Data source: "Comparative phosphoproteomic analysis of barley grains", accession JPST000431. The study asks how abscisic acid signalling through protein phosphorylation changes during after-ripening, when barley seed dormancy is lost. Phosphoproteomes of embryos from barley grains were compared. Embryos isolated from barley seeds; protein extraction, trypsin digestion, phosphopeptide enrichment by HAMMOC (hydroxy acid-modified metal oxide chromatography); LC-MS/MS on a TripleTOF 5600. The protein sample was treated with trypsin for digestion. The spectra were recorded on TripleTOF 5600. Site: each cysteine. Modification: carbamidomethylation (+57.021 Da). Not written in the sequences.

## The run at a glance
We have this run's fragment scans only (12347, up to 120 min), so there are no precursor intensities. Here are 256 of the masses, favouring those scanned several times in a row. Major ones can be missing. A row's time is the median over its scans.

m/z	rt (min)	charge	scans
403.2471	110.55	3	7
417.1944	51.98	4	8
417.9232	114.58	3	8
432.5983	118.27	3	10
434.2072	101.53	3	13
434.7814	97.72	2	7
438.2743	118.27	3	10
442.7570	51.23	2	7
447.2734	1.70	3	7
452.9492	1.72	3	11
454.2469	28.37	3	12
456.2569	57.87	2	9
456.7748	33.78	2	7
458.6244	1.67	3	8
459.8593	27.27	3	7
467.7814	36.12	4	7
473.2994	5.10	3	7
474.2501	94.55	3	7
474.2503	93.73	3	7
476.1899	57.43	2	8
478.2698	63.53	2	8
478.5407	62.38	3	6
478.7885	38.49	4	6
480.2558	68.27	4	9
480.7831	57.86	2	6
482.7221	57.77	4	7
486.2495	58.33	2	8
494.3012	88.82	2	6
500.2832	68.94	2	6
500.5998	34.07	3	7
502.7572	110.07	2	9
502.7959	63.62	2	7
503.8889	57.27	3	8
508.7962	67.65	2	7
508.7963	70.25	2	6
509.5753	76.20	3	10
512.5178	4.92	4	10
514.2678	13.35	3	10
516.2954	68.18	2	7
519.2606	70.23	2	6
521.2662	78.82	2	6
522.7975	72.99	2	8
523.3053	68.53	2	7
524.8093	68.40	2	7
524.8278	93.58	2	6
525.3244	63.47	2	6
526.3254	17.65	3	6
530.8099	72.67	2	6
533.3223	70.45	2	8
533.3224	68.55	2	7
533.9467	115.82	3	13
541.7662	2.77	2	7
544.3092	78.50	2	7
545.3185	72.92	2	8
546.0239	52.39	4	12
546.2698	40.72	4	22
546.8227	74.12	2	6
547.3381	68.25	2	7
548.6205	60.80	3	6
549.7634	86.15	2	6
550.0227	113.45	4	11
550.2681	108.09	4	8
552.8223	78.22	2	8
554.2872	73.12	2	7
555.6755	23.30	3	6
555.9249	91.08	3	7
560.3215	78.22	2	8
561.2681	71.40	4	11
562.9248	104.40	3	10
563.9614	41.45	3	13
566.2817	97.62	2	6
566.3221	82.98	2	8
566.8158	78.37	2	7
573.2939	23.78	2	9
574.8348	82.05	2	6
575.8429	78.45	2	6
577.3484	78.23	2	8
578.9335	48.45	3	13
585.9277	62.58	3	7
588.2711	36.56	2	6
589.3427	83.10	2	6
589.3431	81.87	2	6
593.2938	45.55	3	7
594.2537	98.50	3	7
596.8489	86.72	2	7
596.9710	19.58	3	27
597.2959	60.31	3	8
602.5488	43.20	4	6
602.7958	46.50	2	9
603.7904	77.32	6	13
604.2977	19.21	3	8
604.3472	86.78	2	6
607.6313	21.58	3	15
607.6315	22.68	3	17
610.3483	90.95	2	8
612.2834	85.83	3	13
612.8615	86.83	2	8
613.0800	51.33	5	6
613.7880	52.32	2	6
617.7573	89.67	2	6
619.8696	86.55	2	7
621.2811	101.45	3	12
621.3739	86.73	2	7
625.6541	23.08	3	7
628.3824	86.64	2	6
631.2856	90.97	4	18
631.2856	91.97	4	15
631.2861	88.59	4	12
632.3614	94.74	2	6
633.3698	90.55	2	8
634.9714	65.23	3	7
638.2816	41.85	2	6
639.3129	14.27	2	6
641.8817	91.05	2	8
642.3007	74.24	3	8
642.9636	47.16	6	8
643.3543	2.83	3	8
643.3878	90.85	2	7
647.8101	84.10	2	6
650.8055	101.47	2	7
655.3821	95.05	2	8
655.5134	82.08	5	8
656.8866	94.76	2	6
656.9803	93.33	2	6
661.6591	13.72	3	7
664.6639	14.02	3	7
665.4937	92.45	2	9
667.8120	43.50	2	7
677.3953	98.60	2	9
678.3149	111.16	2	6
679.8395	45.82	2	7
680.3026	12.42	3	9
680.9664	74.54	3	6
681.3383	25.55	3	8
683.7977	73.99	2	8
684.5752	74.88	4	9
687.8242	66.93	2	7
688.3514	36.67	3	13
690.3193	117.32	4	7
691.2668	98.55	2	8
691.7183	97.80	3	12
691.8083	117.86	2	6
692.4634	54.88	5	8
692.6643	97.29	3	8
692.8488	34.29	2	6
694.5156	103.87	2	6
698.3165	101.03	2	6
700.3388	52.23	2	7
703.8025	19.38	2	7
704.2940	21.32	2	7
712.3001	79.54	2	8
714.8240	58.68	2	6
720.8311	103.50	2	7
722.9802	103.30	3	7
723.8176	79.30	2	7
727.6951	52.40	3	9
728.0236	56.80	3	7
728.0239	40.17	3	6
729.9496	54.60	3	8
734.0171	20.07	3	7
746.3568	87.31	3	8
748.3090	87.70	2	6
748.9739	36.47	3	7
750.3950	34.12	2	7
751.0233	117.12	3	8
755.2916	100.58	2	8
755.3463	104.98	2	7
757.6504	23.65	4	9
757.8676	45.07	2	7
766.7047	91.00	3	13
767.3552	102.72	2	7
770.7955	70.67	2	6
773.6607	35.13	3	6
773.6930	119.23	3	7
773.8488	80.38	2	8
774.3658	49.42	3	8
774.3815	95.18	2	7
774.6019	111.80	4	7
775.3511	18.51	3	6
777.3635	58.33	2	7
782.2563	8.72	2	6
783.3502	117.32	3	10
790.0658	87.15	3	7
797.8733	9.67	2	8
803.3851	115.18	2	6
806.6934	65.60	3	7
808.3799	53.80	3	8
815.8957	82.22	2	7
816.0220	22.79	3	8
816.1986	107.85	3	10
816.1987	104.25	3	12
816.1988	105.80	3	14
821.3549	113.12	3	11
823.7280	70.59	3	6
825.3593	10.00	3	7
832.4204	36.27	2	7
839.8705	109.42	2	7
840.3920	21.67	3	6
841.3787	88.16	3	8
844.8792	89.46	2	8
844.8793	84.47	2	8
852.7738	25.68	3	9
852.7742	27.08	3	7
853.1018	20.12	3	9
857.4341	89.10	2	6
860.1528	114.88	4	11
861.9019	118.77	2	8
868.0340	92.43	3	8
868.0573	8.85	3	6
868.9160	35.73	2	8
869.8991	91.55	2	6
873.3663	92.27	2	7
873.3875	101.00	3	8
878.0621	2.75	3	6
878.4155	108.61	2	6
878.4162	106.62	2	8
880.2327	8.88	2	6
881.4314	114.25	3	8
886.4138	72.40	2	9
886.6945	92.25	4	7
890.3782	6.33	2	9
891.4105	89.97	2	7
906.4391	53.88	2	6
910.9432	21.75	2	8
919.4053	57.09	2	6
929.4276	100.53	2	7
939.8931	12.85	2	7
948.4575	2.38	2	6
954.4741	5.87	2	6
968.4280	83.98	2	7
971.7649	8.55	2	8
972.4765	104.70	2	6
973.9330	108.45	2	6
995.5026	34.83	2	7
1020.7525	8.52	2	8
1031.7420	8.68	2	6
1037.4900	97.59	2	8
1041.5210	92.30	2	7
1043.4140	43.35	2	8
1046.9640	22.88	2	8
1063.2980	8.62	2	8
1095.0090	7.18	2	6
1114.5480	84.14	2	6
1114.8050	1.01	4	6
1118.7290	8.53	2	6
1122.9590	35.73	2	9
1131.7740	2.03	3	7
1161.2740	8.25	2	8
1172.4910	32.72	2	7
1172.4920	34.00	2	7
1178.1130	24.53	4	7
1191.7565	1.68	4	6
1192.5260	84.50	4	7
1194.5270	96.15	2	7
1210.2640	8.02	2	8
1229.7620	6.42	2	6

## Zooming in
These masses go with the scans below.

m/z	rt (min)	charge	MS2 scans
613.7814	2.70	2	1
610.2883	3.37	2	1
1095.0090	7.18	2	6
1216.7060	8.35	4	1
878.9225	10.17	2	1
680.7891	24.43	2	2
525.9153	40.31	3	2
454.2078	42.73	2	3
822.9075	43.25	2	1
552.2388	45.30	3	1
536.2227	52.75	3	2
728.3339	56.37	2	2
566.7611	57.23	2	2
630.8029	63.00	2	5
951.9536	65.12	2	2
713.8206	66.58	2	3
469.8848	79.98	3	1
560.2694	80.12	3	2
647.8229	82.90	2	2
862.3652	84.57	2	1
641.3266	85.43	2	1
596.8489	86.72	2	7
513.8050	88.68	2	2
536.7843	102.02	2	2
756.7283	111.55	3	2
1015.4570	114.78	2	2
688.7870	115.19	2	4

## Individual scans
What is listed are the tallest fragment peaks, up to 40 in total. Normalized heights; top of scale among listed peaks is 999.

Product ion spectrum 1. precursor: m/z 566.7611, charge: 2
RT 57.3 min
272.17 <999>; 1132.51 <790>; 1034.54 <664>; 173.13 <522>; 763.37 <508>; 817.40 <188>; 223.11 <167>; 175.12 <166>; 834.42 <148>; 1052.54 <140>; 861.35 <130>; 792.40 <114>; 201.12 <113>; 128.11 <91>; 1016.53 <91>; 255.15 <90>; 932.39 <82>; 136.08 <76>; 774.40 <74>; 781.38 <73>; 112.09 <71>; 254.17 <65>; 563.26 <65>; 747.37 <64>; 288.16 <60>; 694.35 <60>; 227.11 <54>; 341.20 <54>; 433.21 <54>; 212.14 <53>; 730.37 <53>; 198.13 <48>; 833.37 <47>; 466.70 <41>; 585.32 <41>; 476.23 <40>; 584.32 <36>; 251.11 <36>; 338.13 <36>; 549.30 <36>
Putative peptide: SISYSRS[+79.9663]PR
Reliability: 98%
Identified fragments:
175.12,y1
272.17,y2
932.39,y7
466.70,y7²⁺
201.12,b2
288.16,b3
694.35,b6
861.35,b7
255.15,y2-NH3
584.32,y5-H3PO4
834.42,y7-H3PO4
433.21,b4-H2O
763.37,b7-H3PO4
173.13,a2
1132.51,precursor
338.13,int(SYS)

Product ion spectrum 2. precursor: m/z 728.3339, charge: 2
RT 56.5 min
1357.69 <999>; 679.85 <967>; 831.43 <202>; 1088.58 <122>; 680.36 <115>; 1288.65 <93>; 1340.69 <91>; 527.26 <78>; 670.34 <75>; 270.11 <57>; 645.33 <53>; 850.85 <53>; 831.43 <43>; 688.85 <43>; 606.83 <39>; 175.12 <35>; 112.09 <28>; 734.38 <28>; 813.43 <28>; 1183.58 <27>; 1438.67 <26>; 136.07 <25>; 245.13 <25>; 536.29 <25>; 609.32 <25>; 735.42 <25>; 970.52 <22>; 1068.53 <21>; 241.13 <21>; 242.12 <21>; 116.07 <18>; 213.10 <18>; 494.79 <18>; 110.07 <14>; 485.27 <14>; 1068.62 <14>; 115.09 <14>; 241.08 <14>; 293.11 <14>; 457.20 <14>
Putative peptide: S[+79.9663]AETRPGSSQLSR
Reliability: 95%
Identified fragments:
175.12,y1
734.38,y7
831.43,y8
1088.58,y10
609.32,y11²⁺
1288.65,y12
245.13,y2-NH3
813.43,y8-H2O
970.52,y9-NH3
485.27,y9-H2O²⁺
527.26,b5-H3PO4
1183.58,b12-H3PO4
112.09,imm(R-NH3)

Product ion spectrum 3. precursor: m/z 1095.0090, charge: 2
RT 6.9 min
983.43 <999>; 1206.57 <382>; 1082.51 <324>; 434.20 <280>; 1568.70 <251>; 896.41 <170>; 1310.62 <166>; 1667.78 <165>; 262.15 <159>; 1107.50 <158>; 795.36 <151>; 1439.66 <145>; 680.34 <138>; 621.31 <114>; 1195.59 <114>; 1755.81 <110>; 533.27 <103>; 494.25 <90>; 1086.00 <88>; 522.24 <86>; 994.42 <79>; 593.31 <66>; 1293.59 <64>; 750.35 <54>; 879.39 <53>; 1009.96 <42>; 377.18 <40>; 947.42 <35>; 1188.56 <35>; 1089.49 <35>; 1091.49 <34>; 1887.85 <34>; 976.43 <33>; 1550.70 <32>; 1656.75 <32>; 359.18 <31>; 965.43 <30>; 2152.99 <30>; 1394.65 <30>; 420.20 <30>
Putative peptide: GIMGYVEEDLVSTDFVGDSR
Reliability: 99%
Identified fragments:
262.15,y2
377.18,y3
434.20,y4
533.27,y5
680.34,y6
795.36,y7
896.41,y8
983.43,y9
1082.51,y10
1195.59,y11
1310.62,y12
1439.66,y13
1568.70,y14
1667.78,y15
1887.85,y17
1009.96,y18²⁺
359.18,b4
522.24,b5
621.31,b6
750.35,b7
879.39,b8
994.42,b9
1107.50,b10
1206.57,b11
1293.59,b12
1394.65,b13
1656.75,b15
1755.81,b16
965.43,y9-H2O
1550.70,y14-H2O
1089.49,b10-H2O
1188.56,b11-H2O
494.25,a5
593.31,a6
1086.00,precursor-H2O²⁺

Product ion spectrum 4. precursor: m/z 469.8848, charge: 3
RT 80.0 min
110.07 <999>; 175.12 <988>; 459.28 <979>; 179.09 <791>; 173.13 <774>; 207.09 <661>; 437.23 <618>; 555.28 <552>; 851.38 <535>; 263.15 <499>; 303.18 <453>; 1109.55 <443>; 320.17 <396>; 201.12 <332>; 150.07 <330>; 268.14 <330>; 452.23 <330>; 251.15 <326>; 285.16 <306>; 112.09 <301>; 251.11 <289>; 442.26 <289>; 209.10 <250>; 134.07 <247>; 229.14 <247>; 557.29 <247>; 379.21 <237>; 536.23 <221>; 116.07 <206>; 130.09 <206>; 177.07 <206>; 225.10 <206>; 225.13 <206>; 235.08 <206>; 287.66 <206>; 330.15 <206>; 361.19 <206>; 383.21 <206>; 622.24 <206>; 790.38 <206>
Putative peptide: SLS[+79.9663]HLTDDQRR
Reliability: 99%
Identified fragments:
175.12,y1
459.28,y3
790.38,y6
452.23,y7²⁺
201.12,b2
1109.55,y9-H3PO4
555.28,y9-H3PO4²⁺
851.38,b8-H3PO4
173.13,a2
437.23,precursor-H3PO4³⁺
110.07,imm(H)
112.09,imm(R-NH3)

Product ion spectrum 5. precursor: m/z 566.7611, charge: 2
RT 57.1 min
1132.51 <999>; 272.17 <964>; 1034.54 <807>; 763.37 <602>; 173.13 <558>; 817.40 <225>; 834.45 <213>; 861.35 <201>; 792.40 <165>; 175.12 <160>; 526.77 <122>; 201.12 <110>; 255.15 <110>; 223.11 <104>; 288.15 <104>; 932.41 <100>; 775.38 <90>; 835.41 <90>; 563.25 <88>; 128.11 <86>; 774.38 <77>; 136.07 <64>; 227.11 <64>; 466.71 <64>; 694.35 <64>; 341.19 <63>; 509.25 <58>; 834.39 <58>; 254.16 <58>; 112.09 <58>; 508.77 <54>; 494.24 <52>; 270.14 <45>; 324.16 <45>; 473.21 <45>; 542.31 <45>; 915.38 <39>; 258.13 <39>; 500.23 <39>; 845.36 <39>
Putative peptide: SISYSRS[+79.9663]PR
Reliability: 50%
Other possibilities: SLSYSRS[+79.9663]PR (confidence 50%)
The I/L forms fit the peaks equally well.
Identified fragments (top candidate):
175.12,y1
272.17,y2
845.36,y6
932.41,y7
466.71,y7²⁺
201.12,b2
288.15,b3
694.35,b6
861.35,b7
254.16,y2-H2O
255.15,y2-NH3
341.19,y3-H3PO4
915.38,y7-NH3
270.14,b3-H2O
763.37,b7-H3PO4
173.13,a2
1132.51,precursor
112.09,imm(R-NH3)
136.07,imm(Y)

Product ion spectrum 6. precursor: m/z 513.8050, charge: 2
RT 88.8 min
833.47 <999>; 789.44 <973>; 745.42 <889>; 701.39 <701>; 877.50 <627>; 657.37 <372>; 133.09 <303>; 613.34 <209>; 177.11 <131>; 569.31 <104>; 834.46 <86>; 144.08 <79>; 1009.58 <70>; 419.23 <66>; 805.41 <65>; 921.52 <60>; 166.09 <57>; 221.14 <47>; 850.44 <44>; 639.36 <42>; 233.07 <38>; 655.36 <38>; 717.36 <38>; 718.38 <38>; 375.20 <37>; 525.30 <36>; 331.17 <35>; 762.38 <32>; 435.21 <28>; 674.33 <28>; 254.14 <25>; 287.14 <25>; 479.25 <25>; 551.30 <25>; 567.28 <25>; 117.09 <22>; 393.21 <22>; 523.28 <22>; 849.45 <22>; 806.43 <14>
Putative peptide: no reliable match

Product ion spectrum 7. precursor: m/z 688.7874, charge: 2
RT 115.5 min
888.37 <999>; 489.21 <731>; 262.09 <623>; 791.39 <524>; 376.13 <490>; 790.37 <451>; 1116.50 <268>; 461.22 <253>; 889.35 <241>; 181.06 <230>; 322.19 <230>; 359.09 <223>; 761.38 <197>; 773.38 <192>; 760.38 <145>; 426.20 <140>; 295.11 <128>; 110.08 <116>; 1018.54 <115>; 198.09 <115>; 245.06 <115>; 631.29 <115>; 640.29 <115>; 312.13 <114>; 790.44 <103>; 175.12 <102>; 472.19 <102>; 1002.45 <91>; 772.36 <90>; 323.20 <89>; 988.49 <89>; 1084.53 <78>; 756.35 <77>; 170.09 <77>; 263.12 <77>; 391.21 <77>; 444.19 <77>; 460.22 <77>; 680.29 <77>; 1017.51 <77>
Putative peptide: NM[+15.9949]NLPNTSS[+79.9663]FR
Reliability: 80%
Other possibilities: NM[+15.9949]NLPNTS[+79.9663]SFR (confidence 10%); NM[+15.9949]NLPNT[+79.9663]SSFR (confidence 5%)
Localization is not certain.
Identified fragments (top candidate):
175.12,y1
322.19,y2
888.37,y7
262.09,b2
376.13,b3
489.21,b4
391.21,y3-H3PO4
790.37,y7-H3PO4
1017.51,y9-H3PO4
198.09,b2-CH4SO
245.06,b2-NH3
312.13,b3-CH4SO
472.19,b4-NH3
461.22,a4
680.29,precursor-NH3²⁺

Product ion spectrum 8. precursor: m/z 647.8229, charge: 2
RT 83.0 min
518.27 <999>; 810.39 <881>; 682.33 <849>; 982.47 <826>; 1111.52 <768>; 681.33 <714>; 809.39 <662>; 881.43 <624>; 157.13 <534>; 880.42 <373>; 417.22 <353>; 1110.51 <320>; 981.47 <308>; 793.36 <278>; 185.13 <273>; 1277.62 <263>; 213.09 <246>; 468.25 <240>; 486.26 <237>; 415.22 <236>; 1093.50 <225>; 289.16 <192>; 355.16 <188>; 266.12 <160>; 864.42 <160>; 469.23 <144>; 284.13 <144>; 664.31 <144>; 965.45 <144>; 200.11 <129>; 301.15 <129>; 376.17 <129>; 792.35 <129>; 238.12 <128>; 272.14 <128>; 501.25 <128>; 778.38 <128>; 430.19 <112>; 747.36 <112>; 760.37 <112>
Putative peptide: ALETAQYTQNR
Reliability: 99%
Identified fragments:
289.16,y2
417.22,y3
518.27,y4
681.33,y5
809.39,y6
880.42,y7
981.47,y8
1110.51,y9
185.13,b2
415.22,b4
486.26,b5
272.14,y2-NH3
664.31,y5-NH3
792.35,y6-NH3
468.25,b5-H2O
157.13,a2
301.15,int(TAQ)
430.19,int(ETAQ)

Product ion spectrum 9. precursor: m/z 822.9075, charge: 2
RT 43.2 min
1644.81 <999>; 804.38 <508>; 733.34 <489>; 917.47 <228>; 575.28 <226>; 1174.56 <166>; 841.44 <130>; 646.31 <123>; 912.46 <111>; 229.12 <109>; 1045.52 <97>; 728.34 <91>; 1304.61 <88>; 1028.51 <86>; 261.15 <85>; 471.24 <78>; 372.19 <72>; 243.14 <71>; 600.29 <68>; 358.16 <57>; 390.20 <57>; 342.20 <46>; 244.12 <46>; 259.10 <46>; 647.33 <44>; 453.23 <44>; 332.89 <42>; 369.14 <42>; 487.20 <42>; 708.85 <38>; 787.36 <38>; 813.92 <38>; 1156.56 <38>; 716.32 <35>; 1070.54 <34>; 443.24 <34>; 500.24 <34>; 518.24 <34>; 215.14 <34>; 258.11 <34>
Putative peptide: LDLEEQLASAGQENK
Reliability: 99%
Identified fragments:
261.15,y2
390.20,y3
575.28,y5
646.31,y6
733.34,y7
804.38,y8
917.47,y9
1045.52,y10
1174.56,y11
708.85,y13²⁺
229.12,b2
342.20,b3
471.24,b4
600.29,b5
728.34,b6
841.44,b7
912.46,b8
1070.54,b10
372.19,y3-H2O
500.24,y4-H2O
716.32,y7-NH3
787.36,y8-NH3
1028.51,y10-NH3
1156.56,y11-H2O
453.23,b4-H2O
1644.81,precursor
258.11,int(EQ)
358.16,int(DLE)
487.20,int(DLEE)

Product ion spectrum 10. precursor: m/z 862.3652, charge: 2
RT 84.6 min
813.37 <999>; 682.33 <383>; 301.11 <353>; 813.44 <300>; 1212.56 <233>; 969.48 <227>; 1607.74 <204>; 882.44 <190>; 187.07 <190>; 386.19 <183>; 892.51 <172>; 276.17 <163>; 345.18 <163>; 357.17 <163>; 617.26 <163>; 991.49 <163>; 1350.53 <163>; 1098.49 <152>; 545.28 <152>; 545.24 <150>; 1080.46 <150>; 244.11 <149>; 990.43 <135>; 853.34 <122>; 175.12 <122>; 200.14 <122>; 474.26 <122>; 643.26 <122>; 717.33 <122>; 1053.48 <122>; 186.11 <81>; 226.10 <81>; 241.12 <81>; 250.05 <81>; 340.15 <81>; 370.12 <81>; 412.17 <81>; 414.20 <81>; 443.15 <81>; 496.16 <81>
Putative peptide: GENINESSIHAES[+79.9663]TR
Reliability: 90%
Other possibilities: GENINESSIHAEST[+79.9663]R (confidence 10%)
Localization is not certain.
Identified fragments (top candidate):
175.12,y1
276.17,y2
187.07,b2
301.11,b3
414.20,b4
345.18,y3-H3PO4
682.33,y6-H3PO4
882.44,y8-H3PO4
969.48,y9-H3PO4
1212.56,y11-H3PO4

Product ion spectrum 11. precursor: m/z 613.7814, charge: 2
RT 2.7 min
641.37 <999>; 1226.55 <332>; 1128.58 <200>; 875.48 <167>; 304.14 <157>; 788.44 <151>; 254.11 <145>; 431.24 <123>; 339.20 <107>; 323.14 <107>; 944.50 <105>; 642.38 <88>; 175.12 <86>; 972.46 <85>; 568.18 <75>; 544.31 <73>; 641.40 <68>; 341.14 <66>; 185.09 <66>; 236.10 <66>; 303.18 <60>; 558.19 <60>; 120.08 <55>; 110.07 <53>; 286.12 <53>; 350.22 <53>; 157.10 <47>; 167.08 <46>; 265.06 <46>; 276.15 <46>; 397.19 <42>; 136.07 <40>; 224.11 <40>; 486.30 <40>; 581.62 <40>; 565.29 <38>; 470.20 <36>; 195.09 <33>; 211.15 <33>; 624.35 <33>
Putative peptide: SPS[+79.9663]SFPLQQR
Reliability: 50%
Other possibilities: S[+79.9663]PSSFPLQQR (confidence 45%)
Localization is not certain.
Identified fragments (top candidate):
175.12,y1
303.18,y2
431.24,y3
544.31,y4
641.37,y5
788.44,y6
875.48,y7
185.09,b2
624.35,y5-NH3
944.50,y8-H3PO4
167.08,b2-H2O
254.11,b3-H3PO4
341.14,b4-H3PO4
568.18,b5-H2O
1226.55,precursor
211.15,int(PL)
120.08,imm(F)

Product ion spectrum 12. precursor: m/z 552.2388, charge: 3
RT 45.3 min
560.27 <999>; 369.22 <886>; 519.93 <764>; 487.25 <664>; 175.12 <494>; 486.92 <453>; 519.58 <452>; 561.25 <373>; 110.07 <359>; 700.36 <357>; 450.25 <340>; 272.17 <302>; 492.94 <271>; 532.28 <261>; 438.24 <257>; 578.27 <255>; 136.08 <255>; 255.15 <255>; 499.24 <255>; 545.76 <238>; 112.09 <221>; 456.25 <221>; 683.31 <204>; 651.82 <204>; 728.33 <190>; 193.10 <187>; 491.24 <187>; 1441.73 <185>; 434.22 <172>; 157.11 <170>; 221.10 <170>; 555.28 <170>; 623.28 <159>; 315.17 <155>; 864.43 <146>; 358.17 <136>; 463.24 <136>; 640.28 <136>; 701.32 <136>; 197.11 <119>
Putative peptide: RGYGGS[+79.9663]PAHRS[+79.9663]PPR
Reliability: 99%
Identified fragments:
175.12,y1
272.17,y2
369.22,y3
499.24,y8²⁺
434.22,b4
491.24,b5
157.11,y1-H2O
438.24,y4-H3PO4
450.25,y8-H3PO4²⁺
560.27,b6-H3PO4
463.24,a5
519.58,precursor-H3PO4³⁺
136.08,imm(Y)

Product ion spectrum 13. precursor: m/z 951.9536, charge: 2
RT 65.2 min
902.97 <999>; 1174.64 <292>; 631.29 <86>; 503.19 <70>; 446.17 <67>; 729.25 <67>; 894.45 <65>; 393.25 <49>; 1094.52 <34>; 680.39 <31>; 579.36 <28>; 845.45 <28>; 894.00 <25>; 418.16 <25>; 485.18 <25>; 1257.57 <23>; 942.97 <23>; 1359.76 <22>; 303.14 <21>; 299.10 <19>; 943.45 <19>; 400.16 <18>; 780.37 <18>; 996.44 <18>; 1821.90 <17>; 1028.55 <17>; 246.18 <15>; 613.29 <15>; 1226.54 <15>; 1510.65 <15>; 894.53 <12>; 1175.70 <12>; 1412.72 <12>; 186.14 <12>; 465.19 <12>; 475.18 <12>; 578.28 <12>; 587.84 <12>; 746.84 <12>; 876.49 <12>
Putative peptide: DGGS[+79.9663]FGKPSGGPSLSVFVK
Reliability: 90%
Identified fragments:
246.18,y2
393.25,y3
579.36,y5
1174.64,y12
587.84,y12²⁺
1359.76,y14
680.39,y14²⁺
894.45,y18²⁺
729.25,b7
1510.65,b16
845.45,y18-H3PO4²⁺
299.10,b4-H3PO4
446.17,b5-H3PO4
503.19,b6-H3PO4
631.29,b7-H3PO4
746.84,b16-H2O²⁺
780.37,b17-H3PO4²⁺
902.97,precursor-H3PO4²⁺
943.45,precursor-NH3²⁺

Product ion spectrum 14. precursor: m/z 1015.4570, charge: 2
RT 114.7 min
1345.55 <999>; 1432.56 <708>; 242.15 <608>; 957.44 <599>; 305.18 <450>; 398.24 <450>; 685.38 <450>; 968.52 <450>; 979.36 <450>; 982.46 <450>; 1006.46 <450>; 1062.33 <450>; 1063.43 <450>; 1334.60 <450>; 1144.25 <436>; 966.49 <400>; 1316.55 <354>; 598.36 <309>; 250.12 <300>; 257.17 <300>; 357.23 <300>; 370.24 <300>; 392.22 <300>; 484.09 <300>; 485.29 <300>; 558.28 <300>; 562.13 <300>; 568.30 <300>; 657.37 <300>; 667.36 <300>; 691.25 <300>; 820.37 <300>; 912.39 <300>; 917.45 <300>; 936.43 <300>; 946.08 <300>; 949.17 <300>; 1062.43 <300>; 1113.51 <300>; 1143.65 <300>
Putative peptide: LQGVSISPADGSSSS[+79.9663]GGASASK
Reliability: 30%
Other possibilities: LQGVSISPADGSSS[+79.9663]SGGASASK (confidence 30%); LQGVSISPADGSS[+79.9663]SSGGASASK (confidence 15%); LQGVSISPADGS[+79.9663]SSSGGASASK (confidence 10%)
Localization is not certain.
Identified fragments (top candidate):
305.18,y3
392.22,y4
1062.43,y12
1345.55,y15
1432.56,y16
242.15,b2
398.24,b4
598.36,b6
685.38,b7
968.52,b10
820.37,y10-H3PO4
1334.60,y16-H3PO4
966.49,precursor-H3PO4²⁺
1006.46,precursor-H2O²⁺

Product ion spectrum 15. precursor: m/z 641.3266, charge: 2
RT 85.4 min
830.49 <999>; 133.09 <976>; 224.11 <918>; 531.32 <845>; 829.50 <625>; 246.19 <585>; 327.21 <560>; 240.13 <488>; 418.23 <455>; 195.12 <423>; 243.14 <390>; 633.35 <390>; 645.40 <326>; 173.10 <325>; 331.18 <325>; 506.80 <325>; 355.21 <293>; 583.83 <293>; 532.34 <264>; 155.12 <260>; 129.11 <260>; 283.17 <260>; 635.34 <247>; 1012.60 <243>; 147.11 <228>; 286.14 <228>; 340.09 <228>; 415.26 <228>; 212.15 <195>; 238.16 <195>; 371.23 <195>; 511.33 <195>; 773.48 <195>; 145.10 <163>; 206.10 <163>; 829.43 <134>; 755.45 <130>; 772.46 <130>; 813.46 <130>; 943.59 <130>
Putative peptide: AT[+79.9663]SIGQILGDVK
Reliability: 60%
Other possibilities: ATS[+79.9663]IGQILGDVK (confidence 35%)
Localization is not certain.
Identified fragments (top candidate):
147.11,y1
246.19,y2
418.23,y4
531.32,y5
772.46,y7
340.09,b3

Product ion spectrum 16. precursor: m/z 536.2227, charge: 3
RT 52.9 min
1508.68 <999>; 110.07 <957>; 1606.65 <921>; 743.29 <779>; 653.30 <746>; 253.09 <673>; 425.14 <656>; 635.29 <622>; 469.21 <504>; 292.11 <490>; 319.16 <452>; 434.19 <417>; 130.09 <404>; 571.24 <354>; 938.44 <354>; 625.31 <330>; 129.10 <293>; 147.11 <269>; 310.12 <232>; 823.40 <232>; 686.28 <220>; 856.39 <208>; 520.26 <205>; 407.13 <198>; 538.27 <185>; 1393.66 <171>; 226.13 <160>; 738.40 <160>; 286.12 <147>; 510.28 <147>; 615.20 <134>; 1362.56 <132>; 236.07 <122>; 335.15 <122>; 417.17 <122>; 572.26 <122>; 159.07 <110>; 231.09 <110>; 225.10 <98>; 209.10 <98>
Putative peptide: DAS[+79.9663]RGPSLGDHDGDK
Reliability: 95%
Other possibilities: DASRGPS[+79.9663]LGDHDGDK (confidence 5%)
Localization is not certain.
Identified fragments (top candidate):
147.11,y1
319.16,y3
434.19,y4
571.24,y5
286.12,y5²⁺
686.28,y6
743.29,y7
856.39,y8
129.10,y1-H2O
130.09,y1-NH3
417.17,y4-NH3
1393.66,y14-H3PO4
469.21,b5-H3PO4
653.30,b7-H3PO4
823.40,b9-H3PO4
938.44,b10-H3PO4
1362.56,b14-H3PO4
159.07,a2
1606.65,precursor
225.10,int(DH-CO)
253.09,int(DH)
310.12,int(GDH)
425.14,int(GDHD)
110.07,imm(H)

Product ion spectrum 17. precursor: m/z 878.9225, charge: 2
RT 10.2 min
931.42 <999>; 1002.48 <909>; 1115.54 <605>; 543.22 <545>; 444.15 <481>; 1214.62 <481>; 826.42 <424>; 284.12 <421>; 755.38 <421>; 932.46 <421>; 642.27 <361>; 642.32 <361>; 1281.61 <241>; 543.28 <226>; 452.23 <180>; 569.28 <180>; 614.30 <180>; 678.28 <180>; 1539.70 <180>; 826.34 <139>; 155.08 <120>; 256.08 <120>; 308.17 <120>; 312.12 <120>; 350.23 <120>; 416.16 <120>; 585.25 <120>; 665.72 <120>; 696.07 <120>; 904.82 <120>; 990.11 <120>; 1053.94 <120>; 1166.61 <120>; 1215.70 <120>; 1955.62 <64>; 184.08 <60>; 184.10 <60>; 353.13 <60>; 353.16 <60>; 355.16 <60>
Putative peptide: PGECVVIAPGVSDEEAK
Reliability: 99%
Identified fragments:
678.28,y6
931.42,y9
1002.48,y10
1115.54,y11
1214.62,y12
284.12,b3
444.15,b4
543.22,b5
755.38,b7
826.42,b8
1281.61,b13
1539.70,b15
416.16,a4
585.25,int(PGVSDE)

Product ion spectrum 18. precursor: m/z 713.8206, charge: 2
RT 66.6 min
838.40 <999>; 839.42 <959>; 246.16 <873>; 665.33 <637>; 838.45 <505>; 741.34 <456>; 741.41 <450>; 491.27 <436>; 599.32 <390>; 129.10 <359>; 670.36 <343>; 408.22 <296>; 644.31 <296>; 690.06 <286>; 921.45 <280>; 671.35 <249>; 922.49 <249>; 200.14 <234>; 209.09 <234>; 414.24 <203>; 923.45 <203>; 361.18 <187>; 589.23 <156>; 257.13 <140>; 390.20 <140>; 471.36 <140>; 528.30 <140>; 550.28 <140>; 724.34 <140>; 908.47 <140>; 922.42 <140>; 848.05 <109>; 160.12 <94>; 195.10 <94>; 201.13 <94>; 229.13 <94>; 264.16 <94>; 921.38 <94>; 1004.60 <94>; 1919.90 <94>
Putative peptide: [-17.0265]-QPAKT[+79.9663]PPPADDAR
Reliability: 99%
Identified fragments:
246.16,y2
361.18,y3
644.31,y6
741.34,y7
838.40,y8
209.09,b2
408.22,b4
229.13,y2-NH3
921.45,y9-H3PO4
491.27,b5-H3PO4

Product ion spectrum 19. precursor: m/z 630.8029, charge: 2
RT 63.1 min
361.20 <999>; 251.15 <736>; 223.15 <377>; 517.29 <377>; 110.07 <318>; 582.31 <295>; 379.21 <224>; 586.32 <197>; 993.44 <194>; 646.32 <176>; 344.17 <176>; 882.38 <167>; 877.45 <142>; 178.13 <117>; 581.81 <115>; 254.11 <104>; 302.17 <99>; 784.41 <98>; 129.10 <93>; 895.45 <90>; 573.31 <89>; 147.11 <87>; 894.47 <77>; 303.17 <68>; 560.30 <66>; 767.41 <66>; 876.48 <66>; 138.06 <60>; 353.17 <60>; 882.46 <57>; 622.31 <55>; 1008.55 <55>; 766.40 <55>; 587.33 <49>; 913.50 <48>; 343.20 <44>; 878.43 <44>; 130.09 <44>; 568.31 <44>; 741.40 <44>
Putative peptide: HLQPTS[+79.9663]PSSVK
Reliability: 90%
Identified fragments:
147.11,y1
517.29,y5
251.15,b2
379.21,b3
129.10,y1-H2O
130.09,y1-NH3
586.32,y6-H3PO4
784.41,y8-H3PO4
993.44,y9-NH3
361.20,b3-H2O
223.15,a2
581.81,precursor-H3PO4²⁺
110.07,imm(H)

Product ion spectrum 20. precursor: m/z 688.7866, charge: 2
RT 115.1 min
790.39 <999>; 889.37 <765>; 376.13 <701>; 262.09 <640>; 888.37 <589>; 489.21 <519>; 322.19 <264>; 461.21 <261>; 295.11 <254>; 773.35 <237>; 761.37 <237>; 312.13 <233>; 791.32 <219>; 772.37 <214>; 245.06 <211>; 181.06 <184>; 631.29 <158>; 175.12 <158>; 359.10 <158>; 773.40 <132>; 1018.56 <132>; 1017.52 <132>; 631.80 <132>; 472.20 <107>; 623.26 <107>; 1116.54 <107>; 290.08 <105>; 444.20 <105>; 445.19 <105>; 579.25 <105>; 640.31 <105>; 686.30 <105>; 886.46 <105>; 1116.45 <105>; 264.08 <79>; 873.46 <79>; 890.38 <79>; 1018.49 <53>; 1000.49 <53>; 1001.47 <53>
Putative peptide: NM[+15.9949]NLPNTSS[+79.9663]FR
Reliability: 45%
Other possibilities: NM[+15.9949]NLPNTS[+79.9663]SFR (confidence 30%); NM[+15.9949]NLPNT[+79.9663]SSFR (confidence 20%)
Localization is not certain.
Identified fragments (top candidate):
175.12,y1
322.19,y2
262.09,b2
376.13,b3
489.21,b4
1017.52,y9-H3PO4
245.06,b2-NH3
312.13,b3-CH4SO
359.10,b3-NH3
461.21,a4

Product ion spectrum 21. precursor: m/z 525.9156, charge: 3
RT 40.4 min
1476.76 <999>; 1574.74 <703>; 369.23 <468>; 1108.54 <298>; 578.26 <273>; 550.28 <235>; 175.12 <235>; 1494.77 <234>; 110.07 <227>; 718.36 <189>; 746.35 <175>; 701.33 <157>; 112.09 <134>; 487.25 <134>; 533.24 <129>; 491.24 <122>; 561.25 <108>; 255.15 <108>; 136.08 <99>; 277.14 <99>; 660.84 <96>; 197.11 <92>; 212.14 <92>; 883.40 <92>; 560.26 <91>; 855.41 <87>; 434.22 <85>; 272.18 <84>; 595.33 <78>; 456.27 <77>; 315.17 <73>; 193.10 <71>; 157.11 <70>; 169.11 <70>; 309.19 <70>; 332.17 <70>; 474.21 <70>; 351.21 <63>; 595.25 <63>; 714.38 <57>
Putative peptide: RGYGGSPAHRS[+79.9663]PPR selected as M+1
Reliability: 95%
Identified fragments:
175.12,y1
272.18,y2
369.23,y3
491.24,b5
578.26,b6
746.35,b8
883.40,b9
157.11,y1-H2O
255.15,y2-NH3
351.21,y3-H2O
660.84,y13-H3PO4²⁺
197.11,b2-NH3
474.21,b5-NH3
560.26,b6-H2O
1108.54,b11-H3PO4
595.25,b11-NH3²⁺
550.28,a6
718.36,a8
1574.74,precursor
110.07,imm(H)
136.08,imm(Y)

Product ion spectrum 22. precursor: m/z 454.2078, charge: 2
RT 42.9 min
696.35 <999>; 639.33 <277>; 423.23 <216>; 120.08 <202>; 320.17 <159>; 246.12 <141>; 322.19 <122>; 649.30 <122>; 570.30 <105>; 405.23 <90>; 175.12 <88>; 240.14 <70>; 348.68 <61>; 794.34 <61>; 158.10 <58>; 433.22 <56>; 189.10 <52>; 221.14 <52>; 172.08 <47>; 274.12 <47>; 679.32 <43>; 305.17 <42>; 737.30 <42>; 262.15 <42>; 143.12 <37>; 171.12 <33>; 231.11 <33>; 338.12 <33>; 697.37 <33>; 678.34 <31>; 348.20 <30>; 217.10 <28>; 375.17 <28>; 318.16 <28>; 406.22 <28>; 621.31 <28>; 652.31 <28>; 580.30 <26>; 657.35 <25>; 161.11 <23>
Putative peptide: LGS[+79.9663]FTFR
Reliability: 99%
Identified fragments:
175.12,y1
322.19,y2
423.23,y3
570.30,y4
737.30,y5
794.34,y6
171.12,b2
338.12,b3
305.17,y2-NH3
639.33,y5-H3PO4
320.17,y5-H3PO4²⁺
696.35,y6-H3PO4
348.68,y6-H3PO4²⁺
143.12,a2
405.23,precursor-H3PO4²⁺
120.08,imm(F)

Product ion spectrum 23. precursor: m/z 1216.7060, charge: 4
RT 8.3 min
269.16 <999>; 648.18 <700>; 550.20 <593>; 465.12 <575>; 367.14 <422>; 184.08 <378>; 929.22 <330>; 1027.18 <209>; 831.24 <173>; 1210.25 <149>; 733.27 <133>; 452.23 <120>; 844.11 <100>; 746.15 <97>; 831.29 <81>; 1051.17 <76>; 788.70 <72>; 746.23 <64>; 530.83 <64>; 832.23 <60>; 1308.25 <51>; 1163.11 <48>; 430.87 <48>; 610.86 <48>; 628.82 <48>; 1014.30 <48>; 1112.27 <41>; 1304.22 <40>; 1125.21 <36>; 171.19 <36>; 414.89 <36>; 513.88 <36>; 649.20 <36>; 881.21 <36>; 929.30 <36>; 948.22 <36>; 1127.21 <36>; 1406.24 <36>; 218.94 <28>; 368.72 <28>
Putative peptide: no peptide assigned

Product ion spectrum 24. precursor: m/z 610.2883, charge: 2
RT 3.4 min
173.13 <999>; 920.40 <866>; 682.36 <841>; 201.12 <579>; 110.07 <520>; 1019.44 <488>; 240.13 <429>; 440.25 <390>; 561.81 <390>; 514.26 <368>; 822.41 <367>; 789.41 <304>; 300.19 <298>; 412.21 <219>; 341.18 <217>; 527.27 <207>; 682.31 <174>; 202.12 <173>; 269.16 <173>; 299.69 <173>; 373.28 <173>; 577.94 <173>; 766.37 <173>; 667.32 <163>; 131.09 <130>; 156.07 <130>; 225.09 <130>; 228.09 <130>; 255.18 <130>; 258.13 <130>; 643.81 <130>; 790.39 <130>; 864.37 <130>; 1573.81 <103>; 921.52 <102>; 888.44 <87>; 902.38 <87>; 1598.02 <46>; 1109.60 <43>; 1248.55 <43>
Putative peptide: SLVGT[+79.9663]PASSALH
Reliability: 99%
Identified fragments:
156.07,y1
269.16,y2
514.26,y5
682.36,y7
920.40,y9
1019.44,y10
201.12,b2
300.19,b3
822.41,y9-H3PO4
902.38,y9-H2O
440.25,b5-H3PO4
173.13,a2

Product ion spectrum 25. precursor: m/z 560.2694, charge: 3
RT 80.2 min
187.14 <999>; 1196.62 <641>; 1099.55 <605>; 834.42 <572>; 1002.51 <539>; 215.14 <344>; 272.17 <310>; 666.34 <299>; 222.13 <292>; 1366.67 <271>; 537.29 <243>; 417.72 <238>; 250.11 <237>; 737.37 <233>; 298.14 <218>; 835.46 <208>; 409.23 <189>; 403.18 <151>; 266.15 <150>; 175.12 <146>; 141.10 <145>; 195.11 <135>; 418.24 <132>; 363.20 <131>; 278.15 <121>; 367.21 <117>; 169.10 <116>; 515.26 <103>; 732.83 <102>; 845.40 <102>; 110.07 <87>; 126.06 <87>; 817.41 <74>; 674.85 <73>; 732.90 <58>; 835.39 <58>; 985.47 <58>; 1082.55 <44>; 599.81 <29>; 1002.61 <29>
Putative peptide: TIST[+79.9663]PPPAPAEQHPR
Reliability: 50%
Other possibilities: TIS[+79.9663]TPPPAPAEQHPR (confidence 50%)
Localization is not certain.
Identified fragments (top candidate):
175.12,y1
272.17,y2
409.23,y3
537.29,y4
666.34,y5
737.37,y6
834.42,y7
417.72,y7²⁺
1002.51,y9
1099.55,y10
1196.62,y11
732.83,y13²⁺
215.14,b2
845.40,b8
817.41,y7-NH3
985.47,y9-NH3
1082.55,y10-NH3
1366.67,y13-H3PO4
187.14,a2
141.10,int(PA-CO)
169.10,int(PA)
195.11,int(PP)
266.15,int(PPA)
298.14,int(PAE)
110.07,imm(H)

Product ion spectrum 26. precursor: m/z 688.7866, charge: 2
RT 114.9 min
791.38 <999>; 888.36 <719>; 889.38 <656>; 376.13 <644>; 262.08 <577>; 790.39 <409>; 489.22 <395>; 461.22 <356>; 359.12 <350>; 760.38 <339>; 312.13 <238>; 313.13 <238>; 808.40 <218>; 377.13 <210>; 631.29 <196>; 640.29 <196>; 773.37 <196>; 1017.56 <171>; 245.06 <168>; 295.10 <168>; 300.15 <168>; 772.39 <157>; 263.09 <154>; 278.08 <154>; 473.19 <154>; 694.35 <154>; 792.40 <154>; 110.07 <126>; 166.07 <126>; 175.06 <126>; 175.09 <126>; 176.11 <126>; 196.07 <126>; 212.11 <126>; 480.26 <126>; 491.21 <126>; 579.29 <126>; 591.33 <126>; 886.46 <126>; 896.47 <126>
Putative peptide: NM[+15.9949]NLPNTSS[+79.9663]FR
Reliability: 40%
Other possibilities: NM[+15.9949]NLPNTS[+79.9663]SFR (confidence 30%); NM[+15.9949]NLPNT[+79.9663]SSFR (confidence 15%)
Localization is not certain.
Identified fragments (top candidate):
888.36,y7
262.08,b2
376.13,b3
489.22,b4
579.29,y5-H3PO4
790.39,y7-H3PO4
245.06,b2-NH3
461.22,a4

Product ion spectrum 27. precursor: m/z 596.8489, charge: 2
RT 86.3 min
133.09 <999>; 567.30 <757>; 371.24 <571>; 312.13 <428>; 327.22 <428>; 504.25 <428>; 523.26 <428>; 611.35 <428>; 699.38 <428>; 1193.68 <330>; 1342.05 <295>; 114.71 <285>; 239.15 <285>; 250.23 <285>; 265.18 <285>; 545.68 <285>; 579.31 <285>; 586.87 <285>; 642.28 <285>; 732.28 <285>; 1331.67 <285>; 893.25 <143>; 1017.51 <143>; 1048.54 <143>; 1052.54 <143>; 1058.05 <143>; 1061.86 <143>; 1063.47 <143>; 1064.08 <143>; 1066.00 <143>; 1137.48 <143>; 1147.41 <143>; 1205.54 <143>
Putative peptide: QQGVPGVRPVR
Reliability: 60%
Identified fragments:
371.24,y3
567.30,b6

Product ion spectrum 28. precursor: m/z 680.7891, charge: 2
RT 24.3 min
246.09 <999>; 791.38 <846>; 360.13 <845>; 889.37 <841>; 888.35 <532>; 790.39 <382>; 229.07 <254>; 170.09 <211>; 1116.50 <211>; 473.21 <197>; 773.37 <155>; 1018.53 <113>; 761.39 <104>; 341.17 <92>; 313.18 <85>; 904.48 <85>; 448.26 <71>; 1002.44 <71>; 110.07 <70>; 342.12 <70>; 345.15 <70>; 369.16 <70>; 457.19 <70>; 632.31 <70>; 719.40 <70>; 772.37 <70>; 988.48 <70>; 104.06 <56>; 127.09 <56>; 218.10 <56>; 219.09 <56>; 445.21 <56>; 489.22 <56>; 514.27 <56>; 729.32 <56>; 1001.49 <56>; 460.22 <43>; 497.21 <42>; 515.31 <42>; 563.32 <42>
Putative peptide: NMNLPNTS[+79.9663]SFR
Reliability: 40%
Other possibilities: NMNLPNTSS[+79.9663]FR (confidence 30%); NMNLPNT[+79.9663]SSFR (confidence 20%)
Localization is not certain.
Identified fragments (top candidate):
888.35,y7
246.09,b2
360.13,b3
473.21,b4
790.39,y7-H3PO4
229.07,b2-NH3
342.12,b3-H2O
218.10,a2

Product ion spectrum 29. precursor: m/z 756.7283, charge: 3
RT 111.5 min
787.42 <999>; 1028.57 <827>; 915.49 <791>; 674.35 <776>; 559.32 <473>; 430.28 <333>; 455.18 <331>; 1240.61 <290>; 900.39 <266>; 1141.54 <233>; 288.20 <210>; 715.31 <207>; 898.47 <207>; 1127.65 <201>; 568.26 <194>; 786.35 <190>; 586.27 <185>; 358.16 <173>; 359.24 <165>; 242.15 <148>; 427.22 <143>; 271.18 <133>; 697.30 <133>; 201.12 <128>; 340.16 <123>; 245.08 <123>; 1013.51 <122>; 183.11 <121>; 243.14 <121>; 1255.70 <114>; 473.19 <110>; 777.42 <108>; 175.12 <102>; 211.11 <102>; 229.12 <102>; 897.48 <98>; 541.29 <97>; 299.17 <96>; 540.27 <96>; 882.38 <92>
Putative peptide: EVEDLEAGGIQVIQIDEAALR
Reliability: 99%
Identified fragments:
175.12,y1
288.20,y2
359.24,y3
430.28,y4
559.32,y5
674.35,y6
787.42,y7
915.49,y8
1028.57,y9
1127.65,y10
1255.70,y11
358.16,b3
473.19,b4
586.27,b5
715.31,b6
786.35,b7
900.39,b9
1141.54,b11
1240.61,b12
271.18,y2-NH3
897.48,y8-H2O
898.47,y8-NH3
211.11,b2-H2O
455.18,b4-H2O
568.26,b5-H2O
697.30,b6-H2O
882.38,b9-H2O
201.12,a2
242.15,int(IQ)
245.08,int(ED)
299.17,int(GIQ)

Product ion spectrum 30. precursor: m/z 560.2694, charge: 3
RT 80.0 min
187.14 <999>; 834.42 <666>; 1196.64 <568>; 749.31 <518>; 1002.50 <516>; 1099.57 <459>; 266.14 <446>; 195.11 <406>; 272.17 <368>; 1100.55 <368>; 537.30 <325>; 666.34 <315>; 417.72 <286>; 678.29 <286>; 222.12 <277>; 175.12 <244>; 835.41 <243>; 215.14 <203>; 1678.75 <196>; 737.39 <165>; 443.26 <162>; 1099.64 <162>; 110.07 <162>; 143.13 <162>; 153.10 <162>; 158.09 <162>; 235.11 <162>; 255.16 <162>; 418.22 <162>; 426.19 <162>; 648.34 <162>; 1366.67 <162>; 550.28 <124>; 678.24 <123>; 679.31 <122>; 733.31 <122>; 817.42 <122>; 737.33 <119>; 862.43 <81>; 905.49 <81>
Putative peptide: TIS[+79.9663]TPPPAPAEQHPR
Reliability: 50%
Other possibilities: TIST[+79.9663]PPPAPAEQHPR (confidence 40%)
Localization is not certain.
Identified fragments (top candidate):
175.12,y1
272.17,y2
666.34,y5
834.42,y7
417.72,y7²⁺
1002.50,y9
1099.57,y10
550.28,y10²⁺
1196.64,y11
215.14,b2
158.09,y1-NH3
1366.67,y13-H3PO4
187.14,a2
110.07,imm(H)

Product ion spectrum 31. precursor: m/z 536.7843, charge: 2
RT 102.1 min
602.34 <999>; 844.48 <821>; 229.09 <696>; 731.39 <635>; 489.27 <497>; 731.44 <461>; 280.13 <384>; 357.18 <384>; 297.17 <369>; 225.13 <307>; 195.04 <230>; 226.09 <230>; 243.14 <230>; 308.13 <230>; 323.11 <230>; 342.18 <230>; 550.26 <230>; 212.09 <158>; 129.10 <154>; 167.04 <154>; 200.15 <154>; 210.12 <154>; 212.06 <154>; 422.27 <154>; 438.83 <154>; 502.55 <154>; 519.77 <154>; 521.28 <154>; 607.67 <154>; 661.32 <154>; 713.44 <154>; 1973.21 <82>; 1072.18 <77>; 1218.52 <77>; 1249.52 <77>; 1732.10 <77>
Putative peptide: NNLELENVK
Reliability: 99%
Identified fragments:
489.27,y4
602.34,y5
731.39,y6
844.48,y7
229.09,b2
342.18,b3
129.10,y1-H2O

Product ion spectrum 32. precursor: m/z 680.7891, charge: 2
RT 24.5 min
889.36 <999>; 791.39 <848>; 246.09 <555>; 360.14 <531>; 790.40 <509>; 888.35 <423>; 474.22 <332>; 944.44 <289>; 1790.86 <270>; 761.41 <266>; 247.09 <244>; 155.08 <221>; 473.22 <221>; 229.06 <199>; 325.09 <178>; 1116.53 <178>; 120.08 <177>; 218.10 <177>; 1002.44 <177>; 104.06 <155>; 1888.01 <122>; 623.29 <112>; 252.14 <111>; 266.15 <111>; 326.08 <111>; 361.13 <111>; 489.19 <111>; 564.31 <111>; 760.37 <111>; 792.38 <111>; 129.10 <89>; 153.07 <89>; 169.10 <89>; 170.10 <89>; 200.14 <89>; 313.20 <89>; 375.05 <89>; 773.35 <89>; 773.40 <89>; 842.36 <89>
Putative peptide: NMNLPNTSS[+79.9663]FR
Reliability: 75%
Other possibilities: NMNLPNTS[+79.9663]SFR (confidence 10%)
Localization is not certain.
Identified fragments (top candidate):
489.19,y3
888.35,y7
246.09,b2
360.14,b3
473.22,b4
790.40,y7-H3PO4
229.06,b2-NH3
104.06,imm(M)
120.08,imm(F)

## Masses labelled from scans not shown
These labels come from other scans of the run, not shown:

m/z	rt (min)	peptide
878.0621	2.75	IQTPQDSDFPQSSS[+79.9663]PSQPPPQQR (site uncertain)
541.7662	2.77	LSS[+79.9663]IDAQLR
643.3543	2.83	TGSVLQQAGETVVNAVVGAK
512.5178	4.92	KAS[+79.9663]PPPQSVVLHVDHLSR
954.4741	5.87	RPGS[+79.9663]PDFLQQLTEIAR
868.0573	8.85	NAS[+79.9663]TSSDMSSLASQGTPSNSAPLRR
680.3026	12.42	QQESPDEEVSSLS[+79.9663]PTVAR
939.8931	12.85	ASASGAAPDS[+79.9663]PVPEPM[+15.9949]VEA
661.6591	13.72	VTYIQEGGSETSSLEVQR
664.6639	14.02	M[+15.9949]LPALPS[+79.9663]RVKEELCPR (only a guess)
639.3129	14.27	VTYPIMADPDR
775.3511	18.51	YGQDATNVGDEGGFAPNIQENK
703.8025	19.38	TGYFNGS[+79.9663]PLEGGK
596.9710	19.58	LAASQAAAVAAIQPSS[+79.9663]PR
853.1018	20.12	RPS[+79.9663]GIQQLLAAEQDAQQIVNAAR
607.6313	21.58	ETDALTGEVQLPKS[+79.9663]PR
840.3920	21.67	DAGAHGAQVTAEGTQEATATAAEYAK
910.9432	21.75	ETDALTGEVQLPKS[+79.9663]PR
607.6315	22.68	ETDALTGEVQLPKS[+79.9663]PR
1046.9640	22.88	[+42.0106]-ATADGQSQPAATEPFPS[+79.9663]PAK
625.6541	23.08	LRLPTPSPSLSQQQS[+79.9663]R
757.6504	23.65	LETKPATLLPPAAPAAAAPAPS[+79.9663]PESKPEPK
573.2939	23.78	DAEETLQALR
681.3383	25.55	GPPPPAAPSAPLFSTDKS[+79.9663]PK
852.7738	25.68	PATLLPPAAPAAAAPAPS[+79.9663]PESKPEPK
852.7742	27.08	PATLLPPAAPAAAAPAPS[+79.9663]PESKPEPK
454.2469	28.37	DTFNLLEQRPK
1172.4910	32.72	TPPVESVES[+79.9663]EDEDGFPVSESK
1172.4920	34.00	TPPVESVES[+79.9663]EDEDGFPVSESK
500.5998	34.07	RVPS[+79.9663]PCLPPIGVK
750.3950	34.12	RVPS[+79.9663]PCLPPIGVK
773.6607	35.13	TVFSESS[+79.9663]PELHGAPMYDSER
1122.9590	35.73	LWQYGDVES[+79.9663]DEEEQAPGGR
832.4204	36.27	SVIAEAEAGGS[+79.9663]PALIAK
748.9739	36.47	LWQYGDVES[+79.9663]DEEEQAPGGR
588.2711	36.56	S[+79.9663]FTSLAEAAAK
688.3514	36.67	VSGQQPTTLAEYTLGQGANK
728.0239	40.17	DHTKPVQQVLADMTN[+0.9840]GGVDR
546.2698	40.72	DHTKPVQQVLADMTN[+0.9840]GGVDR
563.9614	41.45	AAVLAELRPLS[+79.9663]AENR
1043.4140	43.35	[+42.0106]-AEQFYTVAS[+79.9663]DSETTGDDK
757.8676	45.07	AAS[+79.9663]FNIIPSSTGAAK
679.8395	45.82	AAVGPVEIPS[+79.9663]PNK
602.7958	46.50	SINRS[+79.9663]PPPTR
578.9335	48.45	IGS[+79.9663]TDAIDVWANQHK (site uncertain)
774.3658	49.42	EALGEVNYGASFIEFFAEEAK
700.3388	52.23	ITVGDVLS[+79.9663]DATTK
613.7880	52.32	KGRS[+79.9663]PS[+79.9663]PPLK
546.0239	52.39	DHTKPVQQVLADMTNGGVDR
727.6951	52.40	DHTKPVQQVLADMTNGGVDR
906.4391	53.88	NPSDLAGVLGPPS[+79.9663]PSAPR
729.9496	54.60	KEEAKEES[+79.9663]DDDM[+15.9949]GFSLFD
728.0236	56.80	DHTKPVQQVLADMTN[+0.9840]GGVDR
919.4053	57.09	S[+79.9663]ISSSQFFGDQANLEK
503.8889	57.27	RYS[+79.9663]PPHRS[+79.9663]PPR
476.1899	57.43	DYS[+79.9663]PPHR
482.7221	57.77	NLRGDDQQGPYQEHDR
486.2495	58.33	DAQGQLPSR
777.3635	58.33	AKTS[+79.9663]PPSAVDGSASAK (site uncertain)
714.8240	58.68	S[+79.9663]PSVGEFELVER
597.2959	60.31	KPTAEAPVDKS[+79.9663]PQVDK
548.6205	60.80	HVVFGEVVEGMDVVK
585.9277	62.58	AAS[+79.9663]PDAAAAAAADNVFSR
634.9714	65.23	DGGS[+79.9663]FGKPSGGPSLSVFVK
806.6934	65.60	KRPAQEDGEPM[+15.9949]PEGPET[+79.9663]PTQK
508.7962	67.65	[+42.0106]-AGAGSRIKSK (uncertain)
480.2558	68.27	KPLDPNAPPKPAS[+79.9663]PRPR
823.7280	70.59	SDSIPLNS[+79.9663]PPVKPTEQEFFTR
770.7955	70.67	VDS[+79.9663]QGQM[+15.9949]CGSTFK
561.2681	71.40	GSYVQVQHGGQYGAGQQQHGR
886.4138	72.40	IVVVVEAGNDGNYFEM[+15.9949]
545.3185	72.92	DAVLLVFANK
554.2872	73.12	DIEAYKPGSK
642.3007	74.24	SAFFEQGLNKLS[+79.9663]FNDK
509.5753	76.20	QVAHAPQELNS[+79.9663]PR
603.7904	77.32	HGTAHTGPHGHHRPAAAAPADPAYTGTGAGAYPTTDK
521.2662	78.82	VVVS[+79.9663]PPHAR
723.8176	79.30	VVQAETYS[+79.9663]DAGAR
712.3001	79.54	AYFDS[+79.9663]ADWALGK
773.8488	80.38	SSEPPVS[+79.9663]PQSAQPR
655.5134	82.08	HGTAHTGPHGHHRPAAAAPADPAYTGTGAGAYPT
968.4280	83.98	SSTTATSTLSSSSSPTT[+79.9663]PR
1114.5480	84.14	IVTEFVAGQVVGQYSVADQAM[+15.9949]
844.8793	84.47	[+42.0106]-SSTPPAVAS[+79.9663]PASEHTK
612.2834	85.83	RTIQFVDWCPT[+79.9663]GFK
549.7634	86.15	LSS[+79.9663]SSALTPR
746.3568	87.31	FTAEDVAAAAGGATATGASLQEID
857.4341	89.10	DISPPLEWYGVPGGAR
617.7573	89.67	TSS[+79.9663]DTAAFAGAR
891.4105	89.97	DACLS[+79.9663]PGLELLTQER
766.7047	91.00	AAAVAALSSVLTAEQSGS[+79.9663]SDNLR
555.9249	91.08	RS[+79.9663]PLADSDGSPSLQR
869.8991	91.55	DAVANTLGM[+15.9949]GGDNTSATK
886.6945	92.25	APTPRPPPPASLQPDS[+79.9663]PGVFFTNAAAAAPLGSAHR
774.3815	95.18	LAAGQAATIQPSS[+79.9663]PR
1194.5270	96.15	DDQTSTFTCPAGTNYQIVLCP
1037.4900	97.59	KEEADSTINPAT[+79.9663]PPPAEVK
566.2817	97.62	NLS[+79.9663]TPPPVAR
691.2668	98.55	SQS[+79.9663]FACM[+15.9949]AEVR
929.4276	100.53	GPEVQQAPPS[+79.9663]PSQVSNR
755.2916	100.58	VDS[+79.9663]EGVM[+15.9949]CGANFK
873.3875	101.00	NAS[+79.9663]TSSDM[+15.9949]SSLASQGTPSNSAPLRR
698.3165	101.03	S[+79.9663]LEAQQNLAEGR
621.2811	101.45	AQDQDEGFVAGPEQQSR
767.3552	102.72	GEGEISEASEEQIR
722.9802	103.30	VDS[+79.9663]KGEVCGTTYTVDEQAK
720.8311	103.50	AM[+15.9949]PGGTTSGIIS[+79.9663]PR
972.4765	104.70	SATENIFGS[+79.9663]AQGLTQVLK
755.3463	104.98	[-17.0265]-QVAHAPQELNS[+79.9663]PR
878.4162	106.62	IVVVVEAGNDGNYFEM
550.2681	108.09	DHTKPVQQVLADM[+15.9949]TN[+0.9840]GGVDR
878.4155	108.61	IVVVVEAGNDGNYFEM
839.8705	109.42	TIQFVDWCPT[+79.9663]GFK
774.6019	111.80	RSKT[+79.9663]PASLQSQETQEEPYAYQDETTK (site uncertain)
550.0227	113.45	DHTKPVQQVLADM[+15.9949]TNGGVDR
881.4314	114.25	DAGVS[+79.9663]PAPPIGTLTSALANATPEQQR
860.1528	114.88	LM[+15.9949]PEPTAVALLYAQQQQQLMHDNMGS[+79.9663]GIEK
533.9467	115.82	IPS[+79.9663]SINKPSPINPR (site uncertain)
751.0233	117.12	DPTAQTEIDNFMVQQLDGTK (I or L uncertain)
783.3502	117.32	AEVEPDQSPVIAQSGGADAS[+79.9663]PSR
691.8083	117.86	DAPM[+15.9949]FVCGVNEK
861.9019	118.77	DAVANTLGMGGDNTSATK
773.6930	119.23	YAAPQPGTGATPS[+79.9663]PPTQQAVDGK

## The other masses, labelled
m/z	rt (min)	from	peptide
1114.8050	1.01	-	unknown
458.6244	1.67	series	probably an ethoxylated polymer, in a series 44.026 Da apart in neutral mass
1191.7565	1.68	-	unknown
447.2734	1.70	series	probably an ethoxylated polymer, in a series 44.026 Da apart in neutral mass
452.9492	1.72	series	probably an ethoxylated polymer, in a series 44.026 Da apart in neutral mass
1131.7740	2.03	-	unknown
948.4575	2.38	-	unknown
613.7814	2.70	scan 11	SPS[+79.9663]SFPLQQR (site uncertain)
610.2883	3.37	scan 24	SLVGT[+79.9663]PASSALH
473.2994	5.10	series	probably an ethoxylated polymer, in a series 44.026 Da apart in neutral mass
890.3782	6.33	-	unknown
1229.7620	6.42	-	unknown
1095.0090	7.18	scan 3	GIMGYVEEDLVSTDFVGDSR
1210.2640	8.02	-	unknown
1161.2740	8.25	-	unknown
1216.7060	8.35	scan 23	unknown
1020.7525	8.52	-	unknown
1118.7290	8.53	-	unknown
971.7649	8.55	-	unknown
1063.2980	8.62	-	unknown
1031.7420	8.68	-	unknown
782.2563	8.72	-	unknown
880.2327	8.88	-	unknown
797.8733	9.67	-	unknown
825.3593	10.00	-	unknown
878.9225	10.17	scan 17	PGECVVIAPGVSDEEAK
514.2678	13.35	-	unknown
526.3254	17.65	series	probably an ethoxylated polymer, in a series 44.026 Da apart in neutral mass
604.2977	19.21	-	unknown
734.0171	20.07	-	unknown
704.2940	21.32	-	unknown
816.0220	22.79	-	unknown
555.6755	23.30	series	probably an ethoxylated polymer, in a series 44.026 Da apart in neutral mass
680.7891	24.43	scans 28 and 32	NMNLPNTSS[+79.9663]FR (site uncertain)
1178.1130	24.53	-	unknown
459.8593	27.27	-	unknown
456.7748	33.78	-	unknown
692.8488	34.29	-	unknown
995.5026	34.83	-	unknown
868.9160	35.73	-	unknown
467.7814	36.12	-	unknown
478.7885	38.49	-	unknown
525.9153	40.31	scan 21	RGYGGSPAHRS[+79.9663]PPR selected as M+1
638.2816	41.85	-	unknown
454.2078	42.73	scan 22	LGS[+79.9663]FTFR
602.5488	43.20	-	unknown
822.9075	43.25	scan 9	LDLEEQLASAGQENK
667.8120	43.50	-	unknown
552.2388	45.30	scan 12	RGYGGS[+79.9663]PAHRS[+79.9663]PPR
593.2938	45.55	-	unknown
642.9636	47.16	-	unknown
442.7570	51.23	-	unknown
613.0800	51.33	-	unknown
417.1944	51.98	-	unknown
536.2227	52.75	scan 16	DAS[+79.9663]RGPSLGDHDGDK (site uncertain)
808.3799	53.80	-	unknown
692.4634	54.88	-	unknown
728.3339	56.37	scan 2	S[+79.9663]AETRPGSSQLSR
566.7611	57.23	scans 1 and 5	SISYSRS[+79.9663]PR
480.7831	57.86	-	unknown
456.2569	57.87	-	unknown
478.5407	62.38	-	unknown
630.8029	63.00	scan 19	HLQPTS[+79.9663]PSSVK
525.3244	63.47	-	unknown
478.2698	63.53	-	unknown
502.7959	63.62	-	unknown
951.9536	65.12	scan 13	DGGS[+79.9663]FGKPSGGPSLSVFVK
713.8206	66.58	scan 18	[-17.0265]-QPAKT[+79.9663]PPPADDAR
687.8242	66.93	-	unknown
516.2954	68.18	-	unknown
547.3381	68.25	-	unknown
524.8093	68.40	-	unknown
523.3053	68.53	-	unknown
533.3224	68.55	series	probably an ethoxylated polymer, in a series 44.026 Da apart in neutral mass
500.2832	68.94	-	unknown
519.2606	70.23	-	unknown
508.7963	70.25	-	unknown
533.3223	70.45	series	probably an ethoxylated polymer, in a series 44.026 Da apart in neutral mass
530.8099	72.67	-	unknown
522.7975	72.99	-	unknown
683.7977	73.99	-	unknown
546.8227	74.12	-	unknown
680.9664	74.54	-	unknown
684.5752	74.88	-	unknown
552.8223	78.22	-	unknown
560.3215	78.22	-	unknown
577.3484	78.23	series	probably an ethoxylated polymer, in a series 44.026 Da apart in neutral mass
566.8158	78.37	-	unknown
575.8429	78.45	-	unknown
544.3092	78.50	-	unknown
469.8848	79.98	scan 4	SLS[+79.9663]HLTDDQRR
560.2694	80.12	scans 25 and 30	TIS[+79.9663]TPPPAPAEQHPR (site uncertain)
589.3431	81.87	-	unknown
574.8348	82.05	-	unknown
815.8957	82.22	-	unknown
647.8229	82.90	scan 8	ALETAQYTQNR
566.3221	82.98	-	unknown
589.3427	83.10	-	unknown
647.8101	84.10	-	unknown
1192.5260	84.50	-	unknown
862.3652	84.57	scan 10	GENINESSIHAES[+79.9663]TR (site uncertain)
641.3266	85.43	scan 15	AT[+79.9663]SIGQILGDVK (site uncertain)
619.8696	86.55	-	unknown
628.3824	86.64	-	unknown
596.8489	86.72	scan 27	QQGVPGVRPVR (uncertain)
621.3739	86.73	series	probably an ethoxylated polymer, in a series 44.026 Da apart in neutral mass
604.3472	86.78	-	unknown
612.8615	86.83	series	probably an ethoxylated polymer, in a series 44.026 Da apart in neutral mass
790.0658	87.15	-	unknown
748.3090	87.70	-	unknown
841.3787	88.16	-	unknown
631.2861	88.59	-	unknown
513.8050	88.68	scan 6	unknown
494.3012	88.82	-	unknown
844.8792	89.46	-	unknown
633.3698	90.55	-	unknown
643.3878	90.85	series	probably an ethoxylated polymer, in a series 44.026 Da apart in neutral mass
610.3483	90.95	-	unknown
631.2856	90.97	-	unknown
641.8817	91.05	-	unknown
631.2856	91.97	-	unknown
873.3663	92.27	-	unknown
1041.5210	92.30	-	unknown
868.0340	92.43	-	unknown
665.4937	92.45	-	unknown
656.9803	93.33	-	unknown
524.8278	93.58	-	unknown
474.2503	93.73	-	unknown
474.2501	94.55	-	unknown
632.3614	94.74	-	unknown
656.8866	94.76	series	probably an ethoxylated polymer, in a series 44.026 Da apart in neutral mass
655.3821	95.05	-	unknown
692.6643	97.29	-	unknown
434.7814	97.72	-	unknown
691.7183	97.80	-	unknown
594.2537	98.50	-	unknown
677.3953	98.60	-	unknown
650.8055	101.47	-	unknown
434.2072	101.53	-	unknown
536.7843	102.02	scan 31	NNLELENVK
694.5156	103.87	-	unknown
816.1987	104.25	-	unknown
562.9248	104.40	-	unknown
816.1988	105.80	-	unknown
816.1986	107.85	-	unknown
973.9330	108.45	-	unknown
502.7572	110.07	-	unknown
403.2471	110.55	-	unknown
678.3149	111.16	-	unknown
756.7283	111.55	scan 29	EVEDLEAGGIQVIQIDEAALR
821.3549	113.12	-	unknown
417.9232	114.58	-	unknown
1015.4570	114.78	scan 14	LQGVSISPADGSSSS[+79.9663]GGASASK (site uncertain)
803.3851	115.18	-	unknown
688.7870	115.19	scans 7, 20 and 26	NM[+15.9949]NLPNTSS[+79.9663]FR (site uncertain)
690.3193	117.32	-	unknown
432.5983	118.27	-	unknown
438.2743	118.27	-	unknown